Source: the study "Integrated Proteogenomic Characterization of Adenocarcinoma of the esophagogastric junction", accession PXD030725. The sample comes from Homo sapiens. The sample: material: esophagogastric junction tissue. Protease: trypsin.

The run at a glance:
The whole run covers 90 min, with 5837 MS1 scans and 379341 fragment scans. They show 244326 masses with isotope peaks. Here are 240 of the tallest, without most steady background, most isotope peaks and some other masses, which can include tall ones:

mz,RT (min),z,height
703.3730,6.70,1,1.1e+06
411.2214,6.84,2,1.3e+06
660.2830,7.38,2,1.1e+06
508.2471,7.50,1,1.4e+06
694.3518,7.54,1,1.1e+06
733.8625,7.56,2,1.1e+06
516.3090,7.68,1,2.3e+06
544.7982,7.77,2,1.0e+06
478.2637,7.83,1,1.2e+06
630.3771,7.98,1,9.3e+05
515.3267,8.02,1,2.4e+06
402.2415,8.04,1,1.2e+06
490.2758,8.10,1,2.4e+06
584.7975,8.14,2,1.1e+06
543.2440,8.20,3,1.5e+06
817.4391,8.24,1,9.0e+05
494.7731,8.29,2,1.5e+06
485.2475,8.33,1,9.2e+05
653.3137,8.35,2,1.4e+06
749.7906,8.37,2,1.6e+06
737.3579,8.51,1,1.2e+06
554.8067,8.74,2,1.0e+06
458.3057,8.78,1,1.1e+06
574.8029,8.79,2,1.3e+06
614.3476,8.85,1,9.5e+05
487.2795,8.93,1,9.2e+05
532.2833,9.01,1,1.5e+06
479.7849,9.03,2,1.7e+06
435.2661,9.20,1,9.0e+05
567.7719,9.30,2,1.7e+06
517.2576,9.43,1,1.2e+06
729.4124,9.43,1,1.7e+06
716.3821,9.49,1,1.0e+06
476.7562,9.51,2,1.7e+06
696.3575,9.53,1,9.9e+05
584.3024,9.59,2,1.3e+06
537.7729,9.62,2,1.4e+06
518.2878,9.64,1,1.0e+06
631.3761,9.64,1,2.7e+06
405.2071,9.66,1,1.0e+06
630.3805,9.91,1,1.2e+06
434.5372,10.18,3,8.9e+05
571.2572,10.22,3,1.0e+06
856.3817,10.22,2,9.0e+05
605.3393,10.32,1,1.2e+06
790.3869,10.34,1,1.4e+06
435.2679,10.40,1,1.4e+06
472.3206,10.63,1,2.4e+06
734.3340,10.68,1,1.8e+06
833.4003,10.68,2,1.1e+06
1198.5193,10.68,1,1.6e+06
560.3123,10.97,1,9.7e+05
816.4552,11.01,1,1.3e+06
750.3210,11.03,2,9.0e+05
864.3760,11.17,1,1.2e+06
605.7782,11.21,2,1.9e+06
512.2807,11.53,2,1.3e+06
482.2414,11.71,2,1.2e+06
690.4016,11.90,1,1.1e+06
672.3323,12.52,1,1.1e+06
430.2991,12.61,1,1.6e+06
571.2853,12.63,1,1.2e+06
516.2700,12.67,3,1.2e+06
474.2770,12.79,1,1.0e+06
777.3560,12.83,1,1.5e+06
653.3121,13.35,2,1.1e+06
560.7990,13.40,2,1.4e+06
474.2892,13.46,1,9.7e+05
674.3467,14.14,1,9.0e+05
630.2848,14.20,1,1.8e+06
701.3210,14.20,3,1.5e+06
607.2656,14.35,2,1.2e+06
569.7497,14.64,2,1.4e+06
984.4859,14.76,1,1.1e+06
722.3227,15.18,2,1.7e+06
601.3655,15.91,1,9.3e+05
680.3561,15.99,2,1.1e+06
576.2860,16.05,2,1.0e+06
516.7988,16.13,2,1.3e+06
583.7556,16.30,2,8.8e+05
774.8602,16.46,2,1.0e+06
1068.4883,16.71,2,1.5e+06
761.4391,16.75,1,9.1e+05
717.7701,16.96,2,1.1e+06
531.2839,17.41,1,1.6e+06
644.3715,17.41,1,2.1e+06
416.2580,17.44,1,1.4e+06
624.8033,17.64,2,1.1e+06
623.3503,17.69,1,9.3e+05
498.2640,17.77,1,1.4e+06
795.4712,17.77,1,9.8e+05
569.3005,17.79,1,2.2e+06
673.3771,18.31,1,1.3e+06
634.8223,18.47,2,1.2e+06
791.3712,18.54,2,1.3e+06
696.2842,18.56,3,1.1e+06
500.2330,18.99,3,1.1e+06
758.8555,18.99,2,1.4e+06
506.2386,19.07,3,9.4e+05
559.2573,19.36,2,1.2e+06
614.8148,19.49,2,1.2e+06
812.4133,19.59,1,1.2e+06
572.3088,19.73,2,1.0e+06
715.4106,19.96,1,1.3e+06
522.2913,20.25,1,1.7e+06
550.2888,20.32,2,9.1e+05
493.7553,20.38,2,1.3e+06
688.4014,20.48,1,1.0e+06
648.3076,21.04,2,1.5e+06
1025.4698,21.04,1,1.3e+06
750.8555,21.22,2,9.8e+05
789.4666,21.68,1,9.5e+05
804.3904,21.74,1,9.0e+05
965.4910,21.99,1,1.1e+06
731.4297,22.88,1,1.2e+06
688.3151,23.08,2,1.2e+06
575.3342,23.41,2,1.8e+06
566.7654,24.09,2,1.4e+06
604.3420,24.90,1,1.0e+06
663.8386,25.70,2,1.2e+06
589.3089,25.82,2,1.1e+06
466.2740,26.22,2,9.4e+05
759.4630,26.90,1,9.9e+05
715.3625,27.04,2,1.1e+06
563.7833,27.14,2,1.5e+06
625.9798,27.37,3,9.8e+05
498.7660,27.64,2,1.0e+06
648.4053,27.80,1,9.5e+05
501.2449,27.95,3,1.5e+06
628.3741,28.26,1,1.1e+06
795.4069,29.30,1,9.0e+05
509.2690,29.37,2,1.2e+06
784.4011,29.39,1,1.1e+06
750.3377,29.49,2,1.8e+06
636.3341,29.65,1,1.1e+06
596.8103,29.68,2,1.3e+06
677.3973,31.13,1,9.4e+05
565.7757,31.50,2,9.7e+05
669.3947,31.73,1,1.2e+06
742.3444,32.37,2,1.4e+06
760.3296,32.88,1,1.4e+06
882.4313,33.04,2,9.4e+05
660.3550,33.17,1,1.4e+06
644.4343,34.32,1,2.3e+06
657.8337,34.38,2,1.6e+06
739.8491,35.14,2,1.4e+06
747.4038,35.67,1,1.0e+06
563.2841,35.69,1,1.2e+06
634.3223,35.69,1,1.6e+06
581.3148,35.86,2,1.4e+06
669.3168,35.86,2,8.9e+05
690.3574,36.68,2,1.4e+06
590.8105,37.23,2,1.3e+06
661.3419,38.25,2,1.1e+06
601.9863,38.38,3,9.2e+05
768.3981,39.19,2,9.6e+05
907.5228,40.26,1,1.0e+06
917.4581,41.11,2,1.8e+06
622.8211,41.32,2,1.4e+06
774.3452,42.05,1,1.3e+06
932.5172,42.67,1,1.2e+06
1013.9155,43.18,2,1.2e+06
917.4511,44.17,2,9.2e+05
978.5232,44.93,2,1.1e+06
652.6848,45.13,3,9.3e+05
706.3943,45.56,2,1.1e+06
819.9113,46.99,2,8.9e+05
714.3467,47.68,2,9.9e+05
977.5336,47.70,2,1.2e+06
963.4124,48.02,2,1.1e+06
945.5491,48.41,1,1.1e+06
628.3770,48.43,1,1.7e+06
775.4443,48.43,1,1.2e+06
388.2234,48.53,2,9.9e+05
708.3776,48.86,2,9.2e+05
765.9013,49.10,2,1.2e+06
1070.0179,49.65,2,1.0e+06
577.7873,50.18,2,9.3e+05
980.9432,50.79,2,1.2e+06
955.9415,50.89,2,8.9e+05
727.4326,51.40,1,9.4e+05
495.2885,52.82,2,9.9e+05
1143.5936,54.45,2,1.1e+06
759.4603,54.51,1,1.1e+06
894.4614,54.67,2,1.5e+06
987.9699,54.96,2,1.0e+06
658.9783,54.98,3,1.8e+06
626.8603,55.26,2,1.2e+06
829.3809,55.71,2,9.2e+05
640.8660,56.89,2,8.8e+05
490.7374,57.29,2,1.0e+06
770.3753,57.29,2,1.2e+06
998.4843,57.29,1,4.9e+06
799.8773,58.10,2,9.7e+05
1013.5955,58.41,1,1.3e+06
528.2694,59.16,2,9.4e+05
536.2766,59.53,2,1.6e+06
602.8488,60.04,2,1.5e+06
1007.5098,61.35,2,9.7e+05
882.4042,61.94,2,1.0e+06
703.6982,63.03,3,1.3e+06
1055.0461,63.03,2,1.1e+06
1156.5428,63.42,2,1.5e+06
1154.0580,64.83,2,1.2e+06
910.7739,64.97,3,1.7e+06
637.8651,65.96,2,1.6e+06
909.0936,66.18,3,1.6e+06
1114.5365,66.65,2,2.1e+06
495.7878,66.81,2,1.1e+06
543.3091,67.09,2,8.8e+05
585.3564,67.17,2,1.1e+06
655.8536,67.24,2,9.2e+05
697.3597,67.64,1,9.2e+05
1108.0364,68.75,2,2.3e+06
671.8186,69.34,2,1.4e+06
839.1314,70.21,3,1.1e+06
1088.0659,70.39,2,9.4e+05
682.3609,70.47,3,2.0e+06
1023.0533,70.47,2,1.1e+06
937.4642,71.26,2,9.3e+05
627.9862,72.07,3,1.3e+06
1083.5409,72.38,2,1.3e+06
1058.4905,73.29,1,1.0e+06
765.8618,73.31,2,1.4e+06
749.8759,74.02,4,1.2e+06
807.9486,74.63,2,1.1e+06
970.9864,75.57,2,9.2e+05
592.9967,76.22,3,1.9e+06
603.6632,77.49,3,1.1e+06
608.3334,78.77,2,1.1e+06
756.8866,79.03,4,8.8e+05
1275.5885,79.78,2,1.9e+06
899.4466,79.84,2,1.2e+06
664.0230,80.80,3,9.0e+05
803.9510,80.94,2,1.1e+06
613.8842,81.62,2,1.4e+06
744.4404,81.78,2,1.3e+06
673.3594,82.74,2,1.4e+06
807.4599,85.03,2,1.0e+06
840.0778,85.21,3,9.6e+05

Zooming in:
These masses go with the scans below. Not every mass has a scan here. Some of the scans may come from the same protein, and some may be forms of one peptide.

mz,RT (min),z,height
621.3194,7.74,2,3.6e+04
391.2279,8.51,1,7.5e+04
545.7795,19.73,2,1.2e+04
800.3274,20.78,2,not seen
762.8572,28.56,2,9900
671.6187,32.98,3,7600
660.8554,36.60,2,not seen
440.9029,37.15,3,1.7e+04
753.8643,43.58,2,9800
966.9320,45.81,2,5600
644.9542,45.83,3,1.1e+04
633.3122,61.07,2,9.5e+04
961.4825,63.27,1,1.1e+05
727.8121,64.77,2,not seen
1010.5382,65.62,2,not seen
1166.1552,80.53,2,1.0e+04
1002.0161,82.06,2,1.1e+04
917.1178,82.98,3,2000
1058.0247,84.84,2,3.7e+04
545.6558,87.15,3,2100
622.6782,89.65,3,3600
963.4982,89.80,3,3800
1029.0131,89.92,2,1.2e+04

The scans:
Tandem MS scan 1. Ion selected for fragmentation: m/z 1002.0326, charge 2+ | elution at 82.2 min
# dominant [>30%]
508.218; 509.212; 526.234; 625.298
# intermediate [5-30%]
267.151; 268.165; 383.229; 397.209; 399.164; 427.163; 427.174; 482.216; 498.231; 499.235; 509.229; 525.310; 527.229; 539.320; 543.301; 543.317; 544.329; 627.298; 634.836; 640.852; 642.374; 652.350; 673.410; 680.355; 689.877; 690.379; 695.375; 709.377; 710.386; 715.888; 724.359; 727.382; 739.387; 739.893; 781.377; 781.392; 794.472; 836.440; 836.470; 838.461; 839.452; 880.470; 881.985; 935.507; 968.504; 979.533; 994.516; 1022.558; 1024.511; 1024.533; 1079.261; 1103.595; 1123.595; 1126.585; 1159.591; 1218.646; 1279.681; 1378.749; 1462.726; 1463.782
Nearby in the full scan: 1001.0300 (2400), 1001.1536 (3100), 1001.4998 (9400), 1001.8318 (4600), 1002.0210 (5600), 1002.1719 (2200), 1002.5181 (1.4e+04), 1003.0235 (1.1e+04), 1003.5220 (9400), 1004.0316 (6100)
Proposed sequence: C[Pyro-carbamidomethyl]VPSVVVGVVGMGHVPGIEK
ID confidence: 70%
Competing matches: something else (30%)
What each peak is: 268.165 PGI internal; 383.229 VPSV internal; 397.209 PGIE internal; 427.163 b4+; 508.218 b5-H2O+; 525.310 y5-H2O+; 526.234 b5+; 539.320 PSVVVG internal; 543.317 y5+; 625.298 b6+; 642.374 y6+; 689.877 y14++; 724.359 b7+; 781.392 b8+; 836.470 y8+; 880.470 b9+; 979.533 b10+; 1024.533 y10+; 1123.595 y11+; 1279.681 y13+; 1378.749 y14+

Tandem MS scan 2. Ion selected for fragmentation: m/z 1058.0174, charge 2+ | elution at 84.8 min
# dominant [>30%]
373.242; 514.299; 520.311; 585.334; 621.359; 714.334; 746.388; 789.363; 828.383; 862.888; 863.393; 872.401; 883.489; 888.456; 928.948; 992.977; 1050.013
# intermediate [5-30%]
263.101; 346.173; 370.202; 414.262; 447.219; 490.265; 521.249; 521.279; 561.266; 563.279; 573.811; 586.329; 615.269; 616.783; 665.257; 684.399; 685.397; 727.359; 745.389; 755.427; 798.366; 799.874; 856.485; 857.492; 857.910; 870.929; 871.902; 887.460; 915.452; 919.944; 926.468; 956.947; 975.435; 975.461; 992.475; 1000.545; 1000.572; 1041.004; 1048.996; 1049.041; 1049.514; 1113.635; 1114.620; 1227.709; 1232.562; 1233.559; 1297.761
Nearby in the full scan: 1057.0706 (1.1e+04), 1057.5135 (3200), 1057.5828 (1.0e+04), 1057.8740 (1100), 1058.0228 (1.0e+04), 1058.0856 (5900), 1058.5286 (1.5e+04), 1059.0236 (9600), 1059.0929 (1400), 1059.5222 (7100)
Proposed sequence: NKDQEVNFQEYVTFLGAL
ID confidence: 99%
What each peak is: 373.242 y4+; 520.311 y5+; 615.269 b5+; 616.783 b10++; 621.359 y6+; 714.334 b6+; 789.363 b13-H2O++; 798.366 b13++; 828.383 b7+; 862.888 b14-H2O++; 863.393 b14-NH3++; 871.902 b14++; 883.489 y8+; 919.944 b15-NH3++; 956.947 b16++; 975.461 b8+; 992.475 b17++; 1049.514 parent-NH3++; 1050.013 parent-NH3++ isotope; 1232.562 b10+; 1233.559 b10+ isotope

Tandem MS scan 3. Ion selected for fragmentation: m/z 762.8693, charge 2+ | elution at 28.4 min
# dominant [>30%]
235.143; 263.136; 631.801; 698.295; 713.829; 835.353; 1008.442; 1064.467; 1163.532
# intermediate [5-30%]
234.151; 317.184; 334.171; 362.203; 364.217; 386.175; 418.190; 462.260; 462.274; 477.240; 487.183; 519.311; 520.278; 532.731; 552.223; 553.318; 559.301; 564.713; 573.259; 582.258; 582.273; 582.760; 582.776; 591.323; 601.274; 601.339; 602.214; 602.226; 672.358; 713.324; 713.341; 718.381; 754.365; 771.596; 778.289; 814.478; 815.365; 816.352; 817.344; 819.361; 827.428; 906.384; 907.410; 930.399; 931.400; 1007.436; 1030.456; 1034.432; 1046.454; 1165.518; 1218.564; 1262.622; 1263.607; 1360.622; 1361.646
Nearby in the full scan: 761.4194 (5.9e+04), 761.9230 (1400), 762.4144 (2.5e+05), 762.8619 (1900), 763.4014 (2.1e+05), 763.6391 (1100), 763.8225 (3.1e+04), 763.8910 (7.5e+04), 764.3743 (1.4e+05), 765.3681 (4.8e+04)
Proposed sequence: VYVVGTAHFSDDSK
ID confidence: 99%
What each peak is: 235.143 a2+; 263.136 b2+; 362.203 b3+; 418.190 y7++; 532.731 y10++; 573.259 y11-H2O++; 582.273 y11++; 582.776 y11++ isotope; 601.339 b6-H2O+; 631.801 y12++; 672.358 b7-H2O+; 698.295 y6+; 713.341 y13++; 754.365 parent-NH3++; 817.344 y7-H2O+; 827.428 b8+; 835.353 y7+; 906.384 y8+; 1007.436 y9+; 1008.442 y9+ isotope; 1046.454 y10-H2O+; 1064.467 y10+; 1163.532 y11+; 1262.622 y12+; 1360.622 b13-H2O+

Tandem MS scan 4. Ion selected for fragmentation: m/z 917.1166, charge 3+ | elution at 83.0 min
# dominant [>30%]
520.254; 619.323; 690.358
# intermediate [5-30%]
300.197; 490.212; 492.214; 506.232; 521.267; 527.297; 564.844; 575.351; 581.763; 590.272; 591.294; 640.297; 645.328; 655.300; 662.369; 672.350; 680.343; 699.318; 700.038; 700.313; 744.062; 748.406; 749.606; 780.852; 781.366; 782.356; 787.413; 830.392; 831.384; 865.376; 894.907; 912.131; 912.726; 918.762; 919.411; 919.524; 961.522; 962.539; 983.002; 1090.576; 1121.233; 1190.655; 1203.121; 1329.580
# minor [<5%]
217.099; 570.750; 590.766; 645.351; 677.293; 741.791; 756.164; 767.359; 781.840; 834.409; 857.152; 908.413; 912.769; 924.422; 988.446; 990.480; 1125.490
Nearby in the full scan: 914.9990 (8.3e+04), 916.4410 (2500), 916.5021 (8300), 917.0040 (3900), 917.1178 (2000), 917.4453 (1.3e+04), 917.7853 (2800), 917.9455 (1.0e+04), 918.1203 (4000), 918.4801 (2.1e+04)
Proposed sequence: HHYPGC[Carbamidomethyl]INLSFAYVEGESLLMALK
ID confidence: 90%
What each peak is: 490.212 b8++; 575.351 y5+; 581.763 b10-NH3++; 590.272 b10++; 655.300 b11-NH3++; 699.318 b12++; 780.852 b13++; 830.392 b14++; 865.376 b7+; 894.907 b15++; 961.522 y9+; 1090.576 y10+

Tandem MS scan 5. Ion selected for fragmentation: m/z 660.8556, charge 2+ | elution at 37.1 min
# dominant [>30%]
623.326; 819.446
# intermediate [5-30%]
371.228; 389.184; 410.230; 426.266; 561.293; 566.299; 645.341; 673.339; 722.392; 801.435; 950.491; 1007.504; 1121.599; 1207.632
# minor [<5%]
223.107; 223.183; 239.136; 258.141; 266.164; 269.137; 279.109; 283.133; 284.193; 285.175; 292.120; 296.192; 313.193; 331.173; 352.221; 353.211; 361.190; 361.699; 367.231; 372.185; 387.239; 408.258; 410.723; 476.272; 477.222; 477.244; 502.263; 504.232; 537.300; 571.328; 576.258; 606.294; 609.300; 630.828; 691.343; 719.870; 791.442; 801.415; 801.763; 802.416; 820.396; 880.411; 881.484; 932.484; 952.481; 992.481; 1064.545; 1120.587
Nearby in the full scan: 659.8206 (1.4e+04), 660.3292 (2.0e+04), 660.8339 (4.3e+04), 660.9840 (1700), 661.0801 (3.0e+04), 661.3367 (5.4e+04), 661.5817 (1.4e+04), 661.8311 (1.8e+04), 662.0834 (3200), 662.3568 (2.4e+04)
Proposed sequence: ISLGMPVGPNAHK
ID confidence: 99%
What each peak is: 296.192 b3-H2O+; 361.699 y7++; 371.228 b4+; 389.184 SLGM internal; 410.230 y8++; 502.263 b5+; 566.299 y5+; 606.294 y6-NH3+; 623.326 y6+; 722.392 y7+; 802.416 y8-NH3+; 819.446 y8+; 950.491 y9+; 1007.504 y10+; 1120.587 y11+; 1207.632 y12+

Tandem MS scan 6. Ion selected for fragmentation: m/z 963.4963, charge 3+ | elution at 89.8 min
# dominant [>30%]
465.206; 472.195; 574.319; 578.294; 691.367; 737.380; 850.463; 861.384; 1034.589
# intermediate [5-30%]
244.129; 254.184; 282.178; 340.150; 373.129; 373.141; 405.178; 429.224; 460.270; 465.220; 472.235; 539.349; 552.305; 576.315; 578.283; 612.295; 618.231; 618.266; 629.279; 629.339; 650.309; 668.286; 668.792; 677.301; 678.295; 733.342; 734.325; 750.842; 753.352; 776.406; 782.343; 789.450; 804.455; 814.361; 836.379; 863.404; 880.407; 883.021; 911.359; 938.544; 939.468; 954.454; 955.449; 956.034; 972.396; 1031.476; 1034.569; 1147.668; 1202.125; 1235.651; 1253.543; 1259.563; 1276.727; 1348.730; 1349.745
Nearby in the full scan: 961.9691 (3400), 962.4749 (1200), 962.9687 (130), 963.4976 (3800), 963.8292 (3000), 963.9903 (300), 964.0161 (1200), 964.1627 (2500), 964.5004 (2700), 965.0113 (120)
Proposed sequence: DQEVNFQEYVTFLGALALIYNEALK
ID confidence: 90%
What each peak is: 373.141 b3+; 405.178 FQE internal; 460.270 y4+; 472.195 b4+; 574.319 y5+; 737.380 y6+; 850.463 y7+; 861.384 b7+; 972.396 b8-H2O+; 1034.589 y9+; 1147.668 y10+

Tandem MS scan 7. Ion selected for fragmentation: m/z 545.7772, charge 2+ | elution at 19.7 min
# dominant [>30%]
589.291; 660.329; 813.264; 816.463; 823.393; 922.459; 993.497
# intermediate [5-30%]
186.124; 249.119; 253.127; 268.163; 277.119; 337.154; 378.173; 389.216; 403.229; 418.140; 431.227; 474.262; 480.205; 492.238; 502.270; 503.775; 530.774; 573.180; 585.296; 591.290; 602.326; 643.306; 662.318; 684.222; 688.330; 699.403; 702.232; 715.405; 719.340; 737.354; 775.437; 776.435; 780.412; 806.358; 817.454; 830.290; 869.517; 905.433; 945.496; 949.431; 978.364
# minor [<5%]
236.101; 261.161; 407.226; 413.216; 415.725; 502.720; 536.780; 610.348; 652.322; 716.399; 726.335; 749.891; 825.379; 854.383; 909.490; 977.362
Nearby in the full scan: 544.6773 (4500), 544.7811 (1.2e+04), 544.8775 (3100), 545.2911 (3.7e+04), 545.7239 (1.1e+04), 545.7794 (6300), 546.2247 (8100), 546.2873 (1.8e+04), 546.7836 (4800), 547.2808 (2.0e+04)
Proposed sequence: PAVYAGEVER
ID confidence: 99%
What each peak is: 268.163 b3+; 403.229 y3+; 413.216 b4-H2O+; 431.227 b4+; 502.270 b5+; 589.291 y5+; 643.306 y6-NH3+; 660.329 y6+; 688.330 b7+; 806.358 y7-NH3+; 823.393 y7+; 905.433 y8-NH3+; 922.459 y8+; 993.497 y9+

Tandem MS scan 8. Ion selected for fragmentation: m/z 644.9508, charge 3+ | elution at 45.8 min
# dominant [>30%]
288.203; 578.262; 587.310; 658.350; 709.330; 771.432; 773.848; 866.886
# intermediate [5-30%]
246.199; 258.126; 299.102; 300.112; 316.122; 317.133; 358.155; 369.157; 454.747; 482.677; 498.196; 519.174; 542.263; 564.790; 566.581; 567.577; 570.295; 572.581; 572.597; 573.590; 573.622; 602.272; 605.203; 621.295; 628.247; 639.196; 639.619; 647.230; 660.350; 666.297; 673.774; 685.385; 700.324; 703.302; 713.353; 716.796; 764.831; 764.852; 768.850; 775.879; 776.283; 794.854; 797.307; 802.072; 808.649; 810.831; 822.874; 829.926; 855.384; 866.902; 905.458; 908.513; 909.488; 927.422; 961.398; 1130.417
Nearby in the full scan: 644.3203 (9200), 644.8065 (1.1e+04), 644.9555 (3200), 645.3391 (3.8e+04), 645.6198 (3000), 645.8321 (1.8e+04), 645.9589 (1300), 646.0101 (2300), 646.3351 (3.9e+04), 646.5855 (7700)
Proposed sequence: EAWEEC[Carbamidomethyl]GYHLAPSDLR
ID confidence: 99%
What each peak is: 288.203 y2+; 369.157 b3-H2O+; 454.747 y8++; 498.196 b4-H2O+; 564.790 y10++; 578.262 y14+++; 587.310 y5+; 605.203 WEEC[Carbamidomethyl] internal; 658.350 y6+; 673.774 b11++; 700.324 y12-H2O++; 709.330 y12++; 771.432 y7+; 773.848 y13++; 866.886 y14++

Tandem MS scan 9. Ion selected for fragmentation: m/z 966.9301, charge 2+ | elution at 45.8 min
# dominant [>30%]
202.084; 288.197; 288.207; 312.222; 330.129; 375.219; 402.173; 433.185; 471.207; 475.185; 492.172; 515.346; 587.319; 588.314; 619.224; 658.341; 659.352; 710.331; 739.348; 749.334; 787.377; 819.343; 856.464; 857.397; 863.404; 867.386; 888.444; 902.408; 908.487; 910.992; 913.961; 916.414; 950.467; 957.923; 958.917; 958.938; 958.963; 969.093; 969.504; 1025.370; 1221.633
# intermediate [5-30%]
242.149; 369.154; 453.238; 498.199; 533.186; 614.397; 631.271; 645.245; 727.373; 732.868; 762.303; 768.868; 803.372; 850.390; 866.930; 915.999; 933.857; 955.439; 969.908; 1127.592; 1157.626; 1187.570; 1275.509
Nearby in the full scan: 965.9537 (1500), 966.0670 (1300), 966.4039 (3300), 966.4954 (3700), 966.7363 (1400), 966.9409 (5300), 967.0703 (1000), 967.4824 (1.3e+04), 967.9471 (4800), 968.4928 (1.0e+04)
The same neutral mass as scan 8, at another charge and at about the same time. Shared peaks include scan 8's y2+, y5+ and y6+.
Proposed sequence: EAWEEC[Carbamidomethyl]GYHLAPSDLR
ID confidence: 90%
What each peak is: 288.207 y2+; 369.154 b3-H2O+; 498.199 b4-H2O+; 587.319 y5+; 645.245 b5+; 658.341 y6+; 902.408 y15++; 908.487 y8+; 957.923 parent-H2O++; 1025.370 b8+; 1275.509 b10+

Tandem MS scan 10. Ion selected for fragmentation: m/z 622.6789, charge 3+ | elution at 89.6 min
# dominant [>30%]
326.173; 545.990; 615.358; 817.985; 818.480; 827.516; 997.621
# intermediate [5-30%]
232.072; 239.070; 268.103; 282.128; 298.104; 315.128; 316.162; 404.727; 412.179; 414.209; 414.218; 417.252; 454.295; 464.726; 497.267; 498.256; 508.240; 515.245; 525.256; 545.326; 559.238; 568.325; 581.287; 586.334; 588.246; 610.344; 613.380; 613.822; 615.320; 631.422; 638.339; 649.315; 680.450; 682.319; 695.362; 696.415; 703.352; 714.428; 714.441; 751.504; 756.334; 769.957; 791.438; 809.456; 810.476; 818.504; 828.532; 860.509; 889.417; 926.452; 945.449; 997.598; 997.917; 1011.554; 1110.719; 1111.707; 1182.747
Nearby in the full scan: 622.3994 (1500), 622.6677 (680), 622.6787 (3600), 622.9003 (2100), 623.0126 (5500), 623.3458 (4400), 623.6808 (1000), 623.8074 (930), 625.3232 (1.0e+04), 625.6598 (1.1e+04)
Proposed sequence: AC[Carbamidomethyl]PLDQAIGLLVAIFHK
ID confidence: 90%
What each peak is: 232.072 b2+; 315.128 DQA internal; 326.173 PLD internal; 414.218 y3-NH3+; 615.358 y5+; 714.428 y6+; 756.334 b7+; 809.456 y15-NH3++; 810.476 y7-NH3+; 817.985 y15++; 818.480 y15++ isotope; 827.516 y7+; 926.452 b9+; 997.621 y9+; 1110.719 y10+

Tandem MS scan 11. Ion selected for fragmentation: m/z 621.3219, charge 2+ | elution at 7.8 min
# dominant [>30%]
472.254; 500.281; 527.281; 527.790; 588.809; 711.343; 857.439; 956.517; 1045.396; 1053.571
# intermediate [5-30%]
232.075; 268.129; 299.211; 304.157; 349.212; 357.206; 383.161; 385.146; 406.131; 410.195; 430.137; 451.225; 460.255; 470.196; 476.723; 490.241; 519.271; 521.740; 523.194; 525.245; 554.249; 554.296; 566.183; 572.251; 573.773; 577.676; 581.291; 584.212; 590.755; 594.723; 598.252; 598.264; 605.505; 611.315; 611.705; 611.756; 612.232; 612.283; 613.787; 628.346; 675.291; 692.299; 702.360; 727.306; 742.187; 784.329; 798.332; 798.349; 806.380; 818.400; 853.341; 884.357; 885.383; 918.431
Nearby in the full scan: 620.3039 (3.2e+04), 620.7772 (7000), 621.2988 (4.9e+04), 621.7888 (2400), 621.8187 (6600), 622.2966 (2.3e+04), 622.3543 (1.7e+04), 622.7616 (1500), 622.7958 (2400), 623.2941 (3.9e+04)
Proposed sequence: TSPVTQQPQQK
ID confidence: 99%
What each peak is: 268.129 b3-H2O+; 500.281 y4+; 527.281 y9++; 554.296 PVTQQ internal; 611.315 y5-NH3+; 628.346 y5+; 857.439 y7+; 956.517 y8+; 1053.571 y9+

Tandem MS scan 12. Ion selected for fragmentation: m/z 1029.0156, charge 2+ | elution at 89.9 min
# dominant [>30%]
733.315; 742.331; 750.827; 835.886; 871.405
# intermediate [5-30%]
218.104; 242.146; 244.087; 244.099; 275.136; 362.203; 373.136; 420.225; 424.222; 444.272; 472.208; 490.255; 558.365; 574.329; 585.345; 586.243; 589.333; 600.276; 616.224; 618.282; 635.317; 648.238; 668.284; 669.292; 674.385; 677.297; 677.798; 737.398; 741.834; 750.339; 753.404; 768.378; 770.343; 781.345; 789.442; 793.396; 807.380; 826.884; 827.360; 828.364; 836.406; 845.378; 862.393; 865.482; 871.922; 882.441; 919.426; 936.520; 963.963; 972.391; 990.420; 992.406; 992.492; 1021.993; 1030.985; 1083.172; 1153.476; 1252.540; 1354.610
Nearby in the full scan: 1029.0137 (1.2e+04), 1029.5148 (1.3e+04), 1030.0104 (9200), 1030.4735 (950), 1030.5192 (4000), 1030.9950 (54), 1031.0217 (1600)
Proposed sequence: DQEVNFQEYVTFLGALAL
ID confidence: 85%
Competing matches: something else (15%)
What each peak is: 373.136 b3+; 472.208 b4+; 586.243 b5+; 733.315 b6+; 972.391 b8-H2O+; 990.420 b8+; 1153.476 b9+; 1252.540 b10+

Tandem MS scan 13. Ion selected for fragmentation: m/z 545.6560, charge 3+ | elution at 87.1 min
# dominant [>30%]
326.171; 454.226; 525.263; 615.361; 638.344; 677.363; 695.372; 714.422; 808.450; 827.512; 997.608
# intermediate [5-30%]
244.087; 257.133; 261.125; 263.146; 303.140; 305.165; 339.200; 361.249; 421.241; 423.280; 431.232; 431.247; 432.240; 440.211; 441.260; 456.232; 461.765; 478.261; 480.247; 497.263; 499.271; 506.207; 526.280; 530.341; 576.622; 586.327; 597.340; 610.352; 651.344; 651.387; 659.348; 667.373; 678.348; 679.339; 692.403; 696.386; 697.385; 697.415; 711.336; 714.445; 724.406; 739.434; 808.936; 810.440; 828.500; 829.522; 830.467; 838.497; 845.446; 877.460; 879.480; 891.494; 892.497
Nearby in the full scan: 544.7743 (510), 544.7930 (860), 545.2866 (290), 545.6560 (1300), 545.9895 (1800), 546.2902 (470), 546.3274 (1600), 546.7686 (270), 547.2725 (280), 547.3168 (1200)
Compared with scan 10, the neutral mass is about 231.07 Da lighter. The peaks in common include that scan's y5+, y6+, y7+ and y9+. Shifted by that mass: scan 10's b7+ to 525.263 (b5+ here), b9+ to 695.372 (b7+ here).
Proposed sequence: PLDQAIGLLVAIFHK
ID confidence: 99%
What each peak is: 326.171 b3+; 431.247 y3+; 454.226 b4+; 525.263 b5+; 610.352 a6+; 615.361 y5+; 638.344 b6+; 667.373 a7+; 677.363 b7-H2O+; 678.348 b7-NH3+; 695.372 b7+; 697.415 y6-NH3+; 714.422 y6+; 808.450 b8+; 827.512 y7+; 997.608 y9+

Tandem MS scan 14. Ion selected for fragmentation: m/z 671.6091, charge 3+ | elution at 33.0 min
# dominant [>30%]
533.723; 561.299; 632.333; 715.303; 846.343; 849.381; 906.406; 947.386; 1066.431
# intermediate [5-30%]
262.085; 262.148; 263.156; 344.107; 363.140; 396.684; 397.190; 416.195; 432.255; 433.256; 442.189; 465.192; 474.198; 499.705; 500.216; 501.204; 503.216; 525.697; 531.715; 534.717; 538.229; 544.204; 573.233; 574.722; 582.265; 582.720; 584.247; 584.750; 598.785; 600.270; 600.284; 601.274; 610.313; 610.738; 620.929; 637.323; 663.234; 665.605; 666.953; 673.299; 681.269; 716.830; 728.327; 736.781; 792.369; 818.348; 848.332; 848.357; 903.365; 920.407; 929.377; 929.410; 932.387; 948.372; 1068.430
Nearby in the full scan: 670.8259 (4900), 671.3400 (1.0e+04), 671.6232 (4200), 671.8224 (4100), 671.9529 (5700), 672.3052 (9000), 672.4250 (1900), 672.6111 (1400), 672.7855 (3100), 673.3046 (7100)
Proposed sequence: HEFSVDMTC[Carbamidomethyl]GGC[Carbamidomethyl]AEAVSR
ID confidence: 99%
What each peak is: 262.085 TC[Carbamidomethyl] internal; 262.148 y2+; 396.684 y7++; 416.195 y8-H2O++; 432.255 y4+; 465.192 b8-H2O++; 474.198 b8++; 501.204 b4+; 533.723 y10++; 561.299 y5+; 582.265 b5-H2O+; 582.720 b10++; 584.247 y11++; 584.750 y11++ isotope; 600.284 b5+; 632.333 y6+; 665.605 parent-H2O+++; 715.303 b6+; 792.369 y7+; 818.348 a7+; 846.343 b7+; 849.381 y8+; 906.406 y9+; 929.377 b8-H2O+; 947.386 b8+; 1066.431 y10+

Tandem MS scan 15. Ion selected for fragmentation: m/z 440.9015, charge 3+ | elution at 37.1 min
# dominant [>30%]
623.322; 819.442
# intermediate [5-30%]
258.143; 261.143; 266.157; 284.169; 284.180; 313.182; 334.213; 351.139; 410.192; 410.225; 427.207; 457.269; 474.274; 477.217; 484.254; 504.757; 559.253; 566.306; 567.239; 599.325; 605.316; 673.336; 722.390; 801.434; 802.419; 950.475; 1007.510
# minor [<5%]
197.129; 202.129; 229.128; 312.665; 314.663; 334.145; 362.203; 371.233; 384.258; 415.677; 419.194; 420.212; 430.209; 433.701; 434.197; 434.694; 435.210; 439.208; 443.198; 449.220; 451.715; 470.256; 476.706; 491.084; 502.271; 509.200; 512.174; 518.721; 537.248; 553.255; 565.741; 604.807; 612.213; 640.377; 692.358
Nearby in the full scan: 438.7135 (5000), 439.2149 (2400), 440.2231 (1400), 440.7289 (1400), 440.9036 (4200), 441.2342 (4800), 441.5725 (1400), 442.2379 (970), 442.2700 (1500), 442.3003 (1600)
Same neutral mass as scan 5, at another charge and at about the same time. Shared peaks include that scan's b5+, y5+, y6+, y7+, y8+, y8++, y9+ and y10+.
Proposed sequence: ISLGMPVGPNAHK
ID confidence: 99%
What each peak is: 197.129 PV internal; 258.143 SLG internal; 266.157 y2-H2O+; 284.169 y2+; 371.233 b4+; 410.225 y8++; 474.274 a5+; 484.254 b5-H2O+; 502.271 b5+; 566.306 y5+; 599.325 b6+; 623.322 y6+; 722.390 y7+; 802.419 y8-NH3+; 819.442 y8+; 950.475 y9+; 1007.510 y10+

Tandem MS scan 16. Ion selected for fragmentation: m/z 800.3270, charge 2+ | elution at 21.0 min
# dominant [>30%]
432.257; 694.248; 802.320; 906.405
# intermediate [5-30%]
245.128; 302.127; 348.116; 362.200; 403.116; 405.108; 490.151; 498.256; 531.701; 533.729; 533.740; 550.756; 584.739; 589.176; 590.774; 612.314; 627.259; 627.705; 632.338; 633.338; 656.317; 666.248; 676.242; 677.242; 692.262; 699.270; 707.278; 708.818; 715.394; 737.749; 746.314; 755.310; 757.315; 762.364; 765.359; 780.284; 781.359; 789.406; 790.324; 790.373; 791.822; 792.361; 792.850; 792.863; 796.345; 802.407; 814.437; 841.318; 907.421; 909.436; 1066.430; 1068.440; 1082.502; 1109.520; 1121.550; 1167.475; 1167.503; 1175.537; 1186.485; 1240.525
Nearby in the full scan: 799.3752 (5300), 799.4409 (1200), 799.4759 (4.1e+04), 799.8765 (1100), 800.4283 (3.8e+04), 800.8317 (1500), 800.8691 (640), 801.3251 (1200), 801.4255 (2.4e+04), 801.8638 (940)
Against scan 14, the neutral mass is about 413.17 Da lighter. Shared peaks include scan 14's y4+, y6+, y7+, y9+, y10+ and y10++.
Proposed sequence: SVDMTC[Carbamidomethyl]GGC[Carbamidomethyl]AEAVSR
ID confidence: 99%
What each peak is: 245.128 y2-NH3+; 302.127 b3+; 432.257 y4+; 533.729 y10++; 632.338 y6+; 676.242 b6-H2O+; 694.248 b6+; 707.278 y13++; 791.822 parent-NH3++; 792.361 y7+; 906.405 y9+; 1066.430 y10+; 1167.475 y11+

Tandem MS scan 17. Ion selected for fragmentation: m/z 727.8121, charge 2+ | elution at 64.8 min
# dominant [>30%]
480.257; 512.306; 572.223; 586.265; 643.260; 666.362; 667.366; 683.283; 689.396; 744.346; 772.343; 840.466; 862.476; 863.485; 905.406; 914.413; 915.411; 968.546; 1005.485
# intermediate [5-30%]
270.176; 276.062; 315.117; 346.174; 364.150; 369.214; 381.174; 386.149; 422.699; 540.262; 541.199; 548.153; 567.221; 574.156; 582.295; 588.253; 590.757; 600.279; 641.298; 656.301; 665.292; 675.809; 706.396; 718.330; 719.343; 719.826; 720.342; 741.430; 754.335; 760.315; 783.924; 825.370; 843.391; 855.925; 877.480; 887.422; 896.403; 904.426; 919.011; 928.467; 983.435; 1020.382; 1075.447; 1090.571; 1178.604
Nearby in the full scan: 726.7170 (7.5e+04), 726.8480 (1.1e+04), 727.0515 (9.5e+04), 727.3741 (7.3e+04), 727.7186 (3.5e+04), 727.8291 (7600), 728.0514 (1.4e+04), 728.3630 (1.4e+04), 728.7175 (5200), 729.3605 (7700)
Proposed sequence: LSAPGC[Carbamidomethyl]WAAC[Carbamidomethyl]TNF
ID confidence: 99%
What each peak is: 364.150 y3-NH3+; 369.214 b4+; 381.174 y3+; 541.199 y4+; 586.265 b6+; 683.283 y6+; 744.346 a7+; 754.335 b7-H2O+; 772.343 b7+; 825.370 b8-H2O+; 843.391 b8+; 896.403 b9-H2O+; 914.413 b9+

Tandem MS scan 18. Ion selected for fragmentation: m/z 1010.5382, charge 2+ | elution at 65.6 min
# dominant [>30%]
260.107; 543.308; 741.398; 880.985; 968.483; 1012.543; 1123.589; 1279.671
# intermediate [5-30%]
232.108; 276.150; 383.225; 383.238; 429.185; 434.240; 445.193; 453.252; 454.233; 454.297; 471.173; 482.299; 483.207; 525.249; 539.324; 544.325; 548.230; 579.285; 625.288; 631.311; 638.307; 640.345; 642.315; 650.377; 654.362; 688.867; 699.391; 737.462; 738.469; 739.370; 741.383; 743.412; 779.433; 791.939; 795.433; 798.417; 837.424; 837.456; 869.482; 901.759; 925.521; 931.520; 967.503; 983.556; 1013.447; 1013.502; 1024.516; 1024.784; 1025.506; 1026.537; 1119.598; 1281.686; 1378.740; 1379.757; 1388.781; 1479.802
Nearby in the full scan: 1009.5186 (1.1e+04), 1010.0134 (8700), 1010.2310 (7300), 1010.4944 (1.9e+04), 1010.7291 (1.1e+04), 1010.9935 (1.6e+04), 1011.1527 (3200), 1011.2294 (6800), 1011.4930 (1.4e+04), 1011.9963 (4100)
Proposed sequence: C[Carbamidomethyl]VPSVVVGVVGMGHVPGIEK
ID confidence: 90%
What each peak is: 232.108 a2+; 260.107 b2+; 383.225 VPSV internal; 525.249 b5-H2O+; 543.308 y5+; 640.345 y13++; 741.398 b7+; 779.433 y7+; 798.417 b8+; 880.985 y18++; 967.503 y9+; 1024.516 y10+; 1123.589 y11+; 1279.671 y13+; 1378.740 y14+

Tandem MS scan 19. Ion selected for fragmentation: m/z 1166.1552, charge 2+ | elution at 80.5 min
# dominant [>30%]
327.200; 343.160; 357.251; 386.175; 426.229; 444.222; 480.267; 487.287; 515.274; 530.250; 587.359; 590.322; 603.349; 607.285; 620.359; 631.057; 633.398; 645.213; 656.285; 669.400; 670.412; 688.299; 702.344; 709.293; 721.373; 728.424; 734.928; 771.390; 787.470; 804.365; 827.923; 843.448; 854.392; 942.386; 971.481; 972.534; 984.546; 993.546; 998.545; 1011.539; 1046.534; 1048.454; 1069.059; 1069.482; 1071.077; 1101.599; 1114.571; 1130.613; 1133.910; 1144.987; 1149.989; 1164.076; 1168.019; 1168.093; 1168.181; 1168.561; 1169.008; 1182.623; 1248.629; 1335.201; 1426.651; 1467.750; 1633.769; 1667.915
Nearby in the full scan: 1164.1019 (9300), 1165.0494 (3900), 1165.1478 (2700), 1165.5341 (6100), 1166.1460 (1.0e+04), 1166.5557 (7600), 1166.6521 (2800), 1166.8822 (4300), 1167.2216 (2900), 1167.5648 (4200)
Proposed sequence: no peptide assigned

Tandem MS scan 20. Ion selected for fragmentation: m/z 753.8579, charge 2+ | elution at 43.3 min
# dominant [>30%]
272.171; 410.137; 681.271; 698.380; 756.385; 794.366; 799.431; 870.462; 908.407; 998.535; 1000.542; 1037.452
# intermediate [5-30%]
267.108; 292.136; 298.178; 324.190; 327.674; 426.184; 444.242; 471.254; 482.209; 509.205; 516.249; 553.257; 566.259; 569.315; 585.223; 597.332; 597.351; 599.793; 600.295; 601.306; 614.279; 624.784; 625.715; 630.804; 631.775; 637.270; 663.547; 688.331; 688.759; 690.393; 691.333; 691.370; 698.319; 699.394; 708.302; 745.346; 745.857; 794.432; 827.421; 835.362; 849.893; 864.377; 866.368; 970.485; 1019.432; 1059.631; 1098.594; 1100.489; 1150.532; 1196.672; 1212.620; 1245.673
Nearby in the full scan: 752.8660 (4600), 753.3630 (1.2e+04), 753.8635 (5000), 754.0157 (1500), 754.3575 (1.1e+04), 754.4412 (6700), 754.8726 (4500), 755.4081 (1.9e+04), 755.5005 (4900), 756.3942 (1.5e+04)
Proposed sequence: YMDVQATTPLDPR
ID confidence: 99%
What each peak is: 272.171 y2+; 410.137 b3+; 509.205 b4+; 597.332 y5+; 637.270 b5+; 698.380 y6+; 708.302 b6+; 745.346 parent-NH3++; 799.431 y7+; 870.462 y8+; 998.535 y9+; 1212.620 y11+

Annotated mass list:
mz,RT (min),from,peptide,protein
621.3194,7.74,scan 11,TSPVTQQPQQK,EXD2
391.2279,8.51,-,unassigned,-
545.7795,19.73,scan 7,PAVYAGEVER,NUDT14
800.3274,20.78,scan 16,SVDMTC[Carbamidomethyl]GGC[Carbamidomethyl]AEAVSR,ATOX1
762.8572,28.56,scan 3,VYVVGTAHFSDDSK,TRABD
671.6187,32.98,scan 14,HEFSVDMTC[Carbamidomethyl]GGC[Carbamidomethyl]AEAVSR,ATOX1
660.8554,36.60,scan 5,ISLGMPVGPNAHK,SF3B2
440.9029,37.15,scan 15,ISLGMPVGPNAHK,SF3B2
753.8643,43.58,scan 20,YMDVQATTPLDPR,NFS1
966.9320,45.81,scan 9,EAWEEC[Carbamidomethyl]GYHLAPSDLR,NUDT14
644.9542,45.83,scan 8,EAWEEC[Carbamidomethyl]GYHLAPSDLR,NUDT14
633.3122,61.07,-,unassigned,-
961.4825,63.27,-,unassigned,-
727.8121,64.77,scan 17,LSAPGC[Carbamidomethyl]WAAC[Carbamidomethyl]TNF,PLP2
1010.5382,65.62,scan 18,C[Carbamidomethyl]VPSVVVGVVGMGHVPGIEK,TRABD
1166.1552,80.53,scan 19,unassigned,-
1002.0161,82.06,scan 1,C[Pyro-carbamidomethyl]VPSVVVGVVGMGHVPGIEK (uncertain),"TRABD, if the peptide is right"
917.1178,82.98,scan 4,HHYPGC[Carbamidomethyl]INLSFAYVEGESLLMALK,NFS1
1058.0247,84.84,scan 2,NKDQEVNFQEYVTFLGAL,S100A6
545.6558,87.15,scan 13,PLDQAIGLLVAIFHK,S100A6
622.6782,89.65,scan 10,AC[Carbamidomethyl]PLDQAIGLLVAIFHK,S100A6
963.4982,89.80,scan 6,DQEVNFQEYVTFLGALALIYNEALK,S100A6
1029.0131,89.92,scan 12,DQEVNFQEYVTFLGALAL,S100A6

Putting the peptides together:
- Scans 2, 6, 10, 12 and 13: 5 peptides of Protein S100-A6 (S100A6, P06703). These scans cover residues 2-18 and 63-89 of its 90 residues.
- Scans 3 and 18: 2 peptides of TraB domain-containing protein (TRABD, Q9H4I3). These scans cover residues 75-88 and 287-306 of its 376 residues. Scan 1 may belong here too.
- Scans 4 and 20: 2 peptides of Cysteine desulfurase (NFS1, Q9Y697). These scans cover residues 60-72 and 348-371 of its 457 residues.
- Scans 7, 8 and 9: 2 peptides of Uridine diphosphate glucose pyrophosphatase NUDT14 (NUDT14, O95848). These scans cover residues 63-72 and 122-137 of its 222 residues.
- Scans 14 and 16: 2 peptides of Copper transport protein ATOX1 (ATOX1, O00244). These scans cover residues 4-21 of its 68 residues.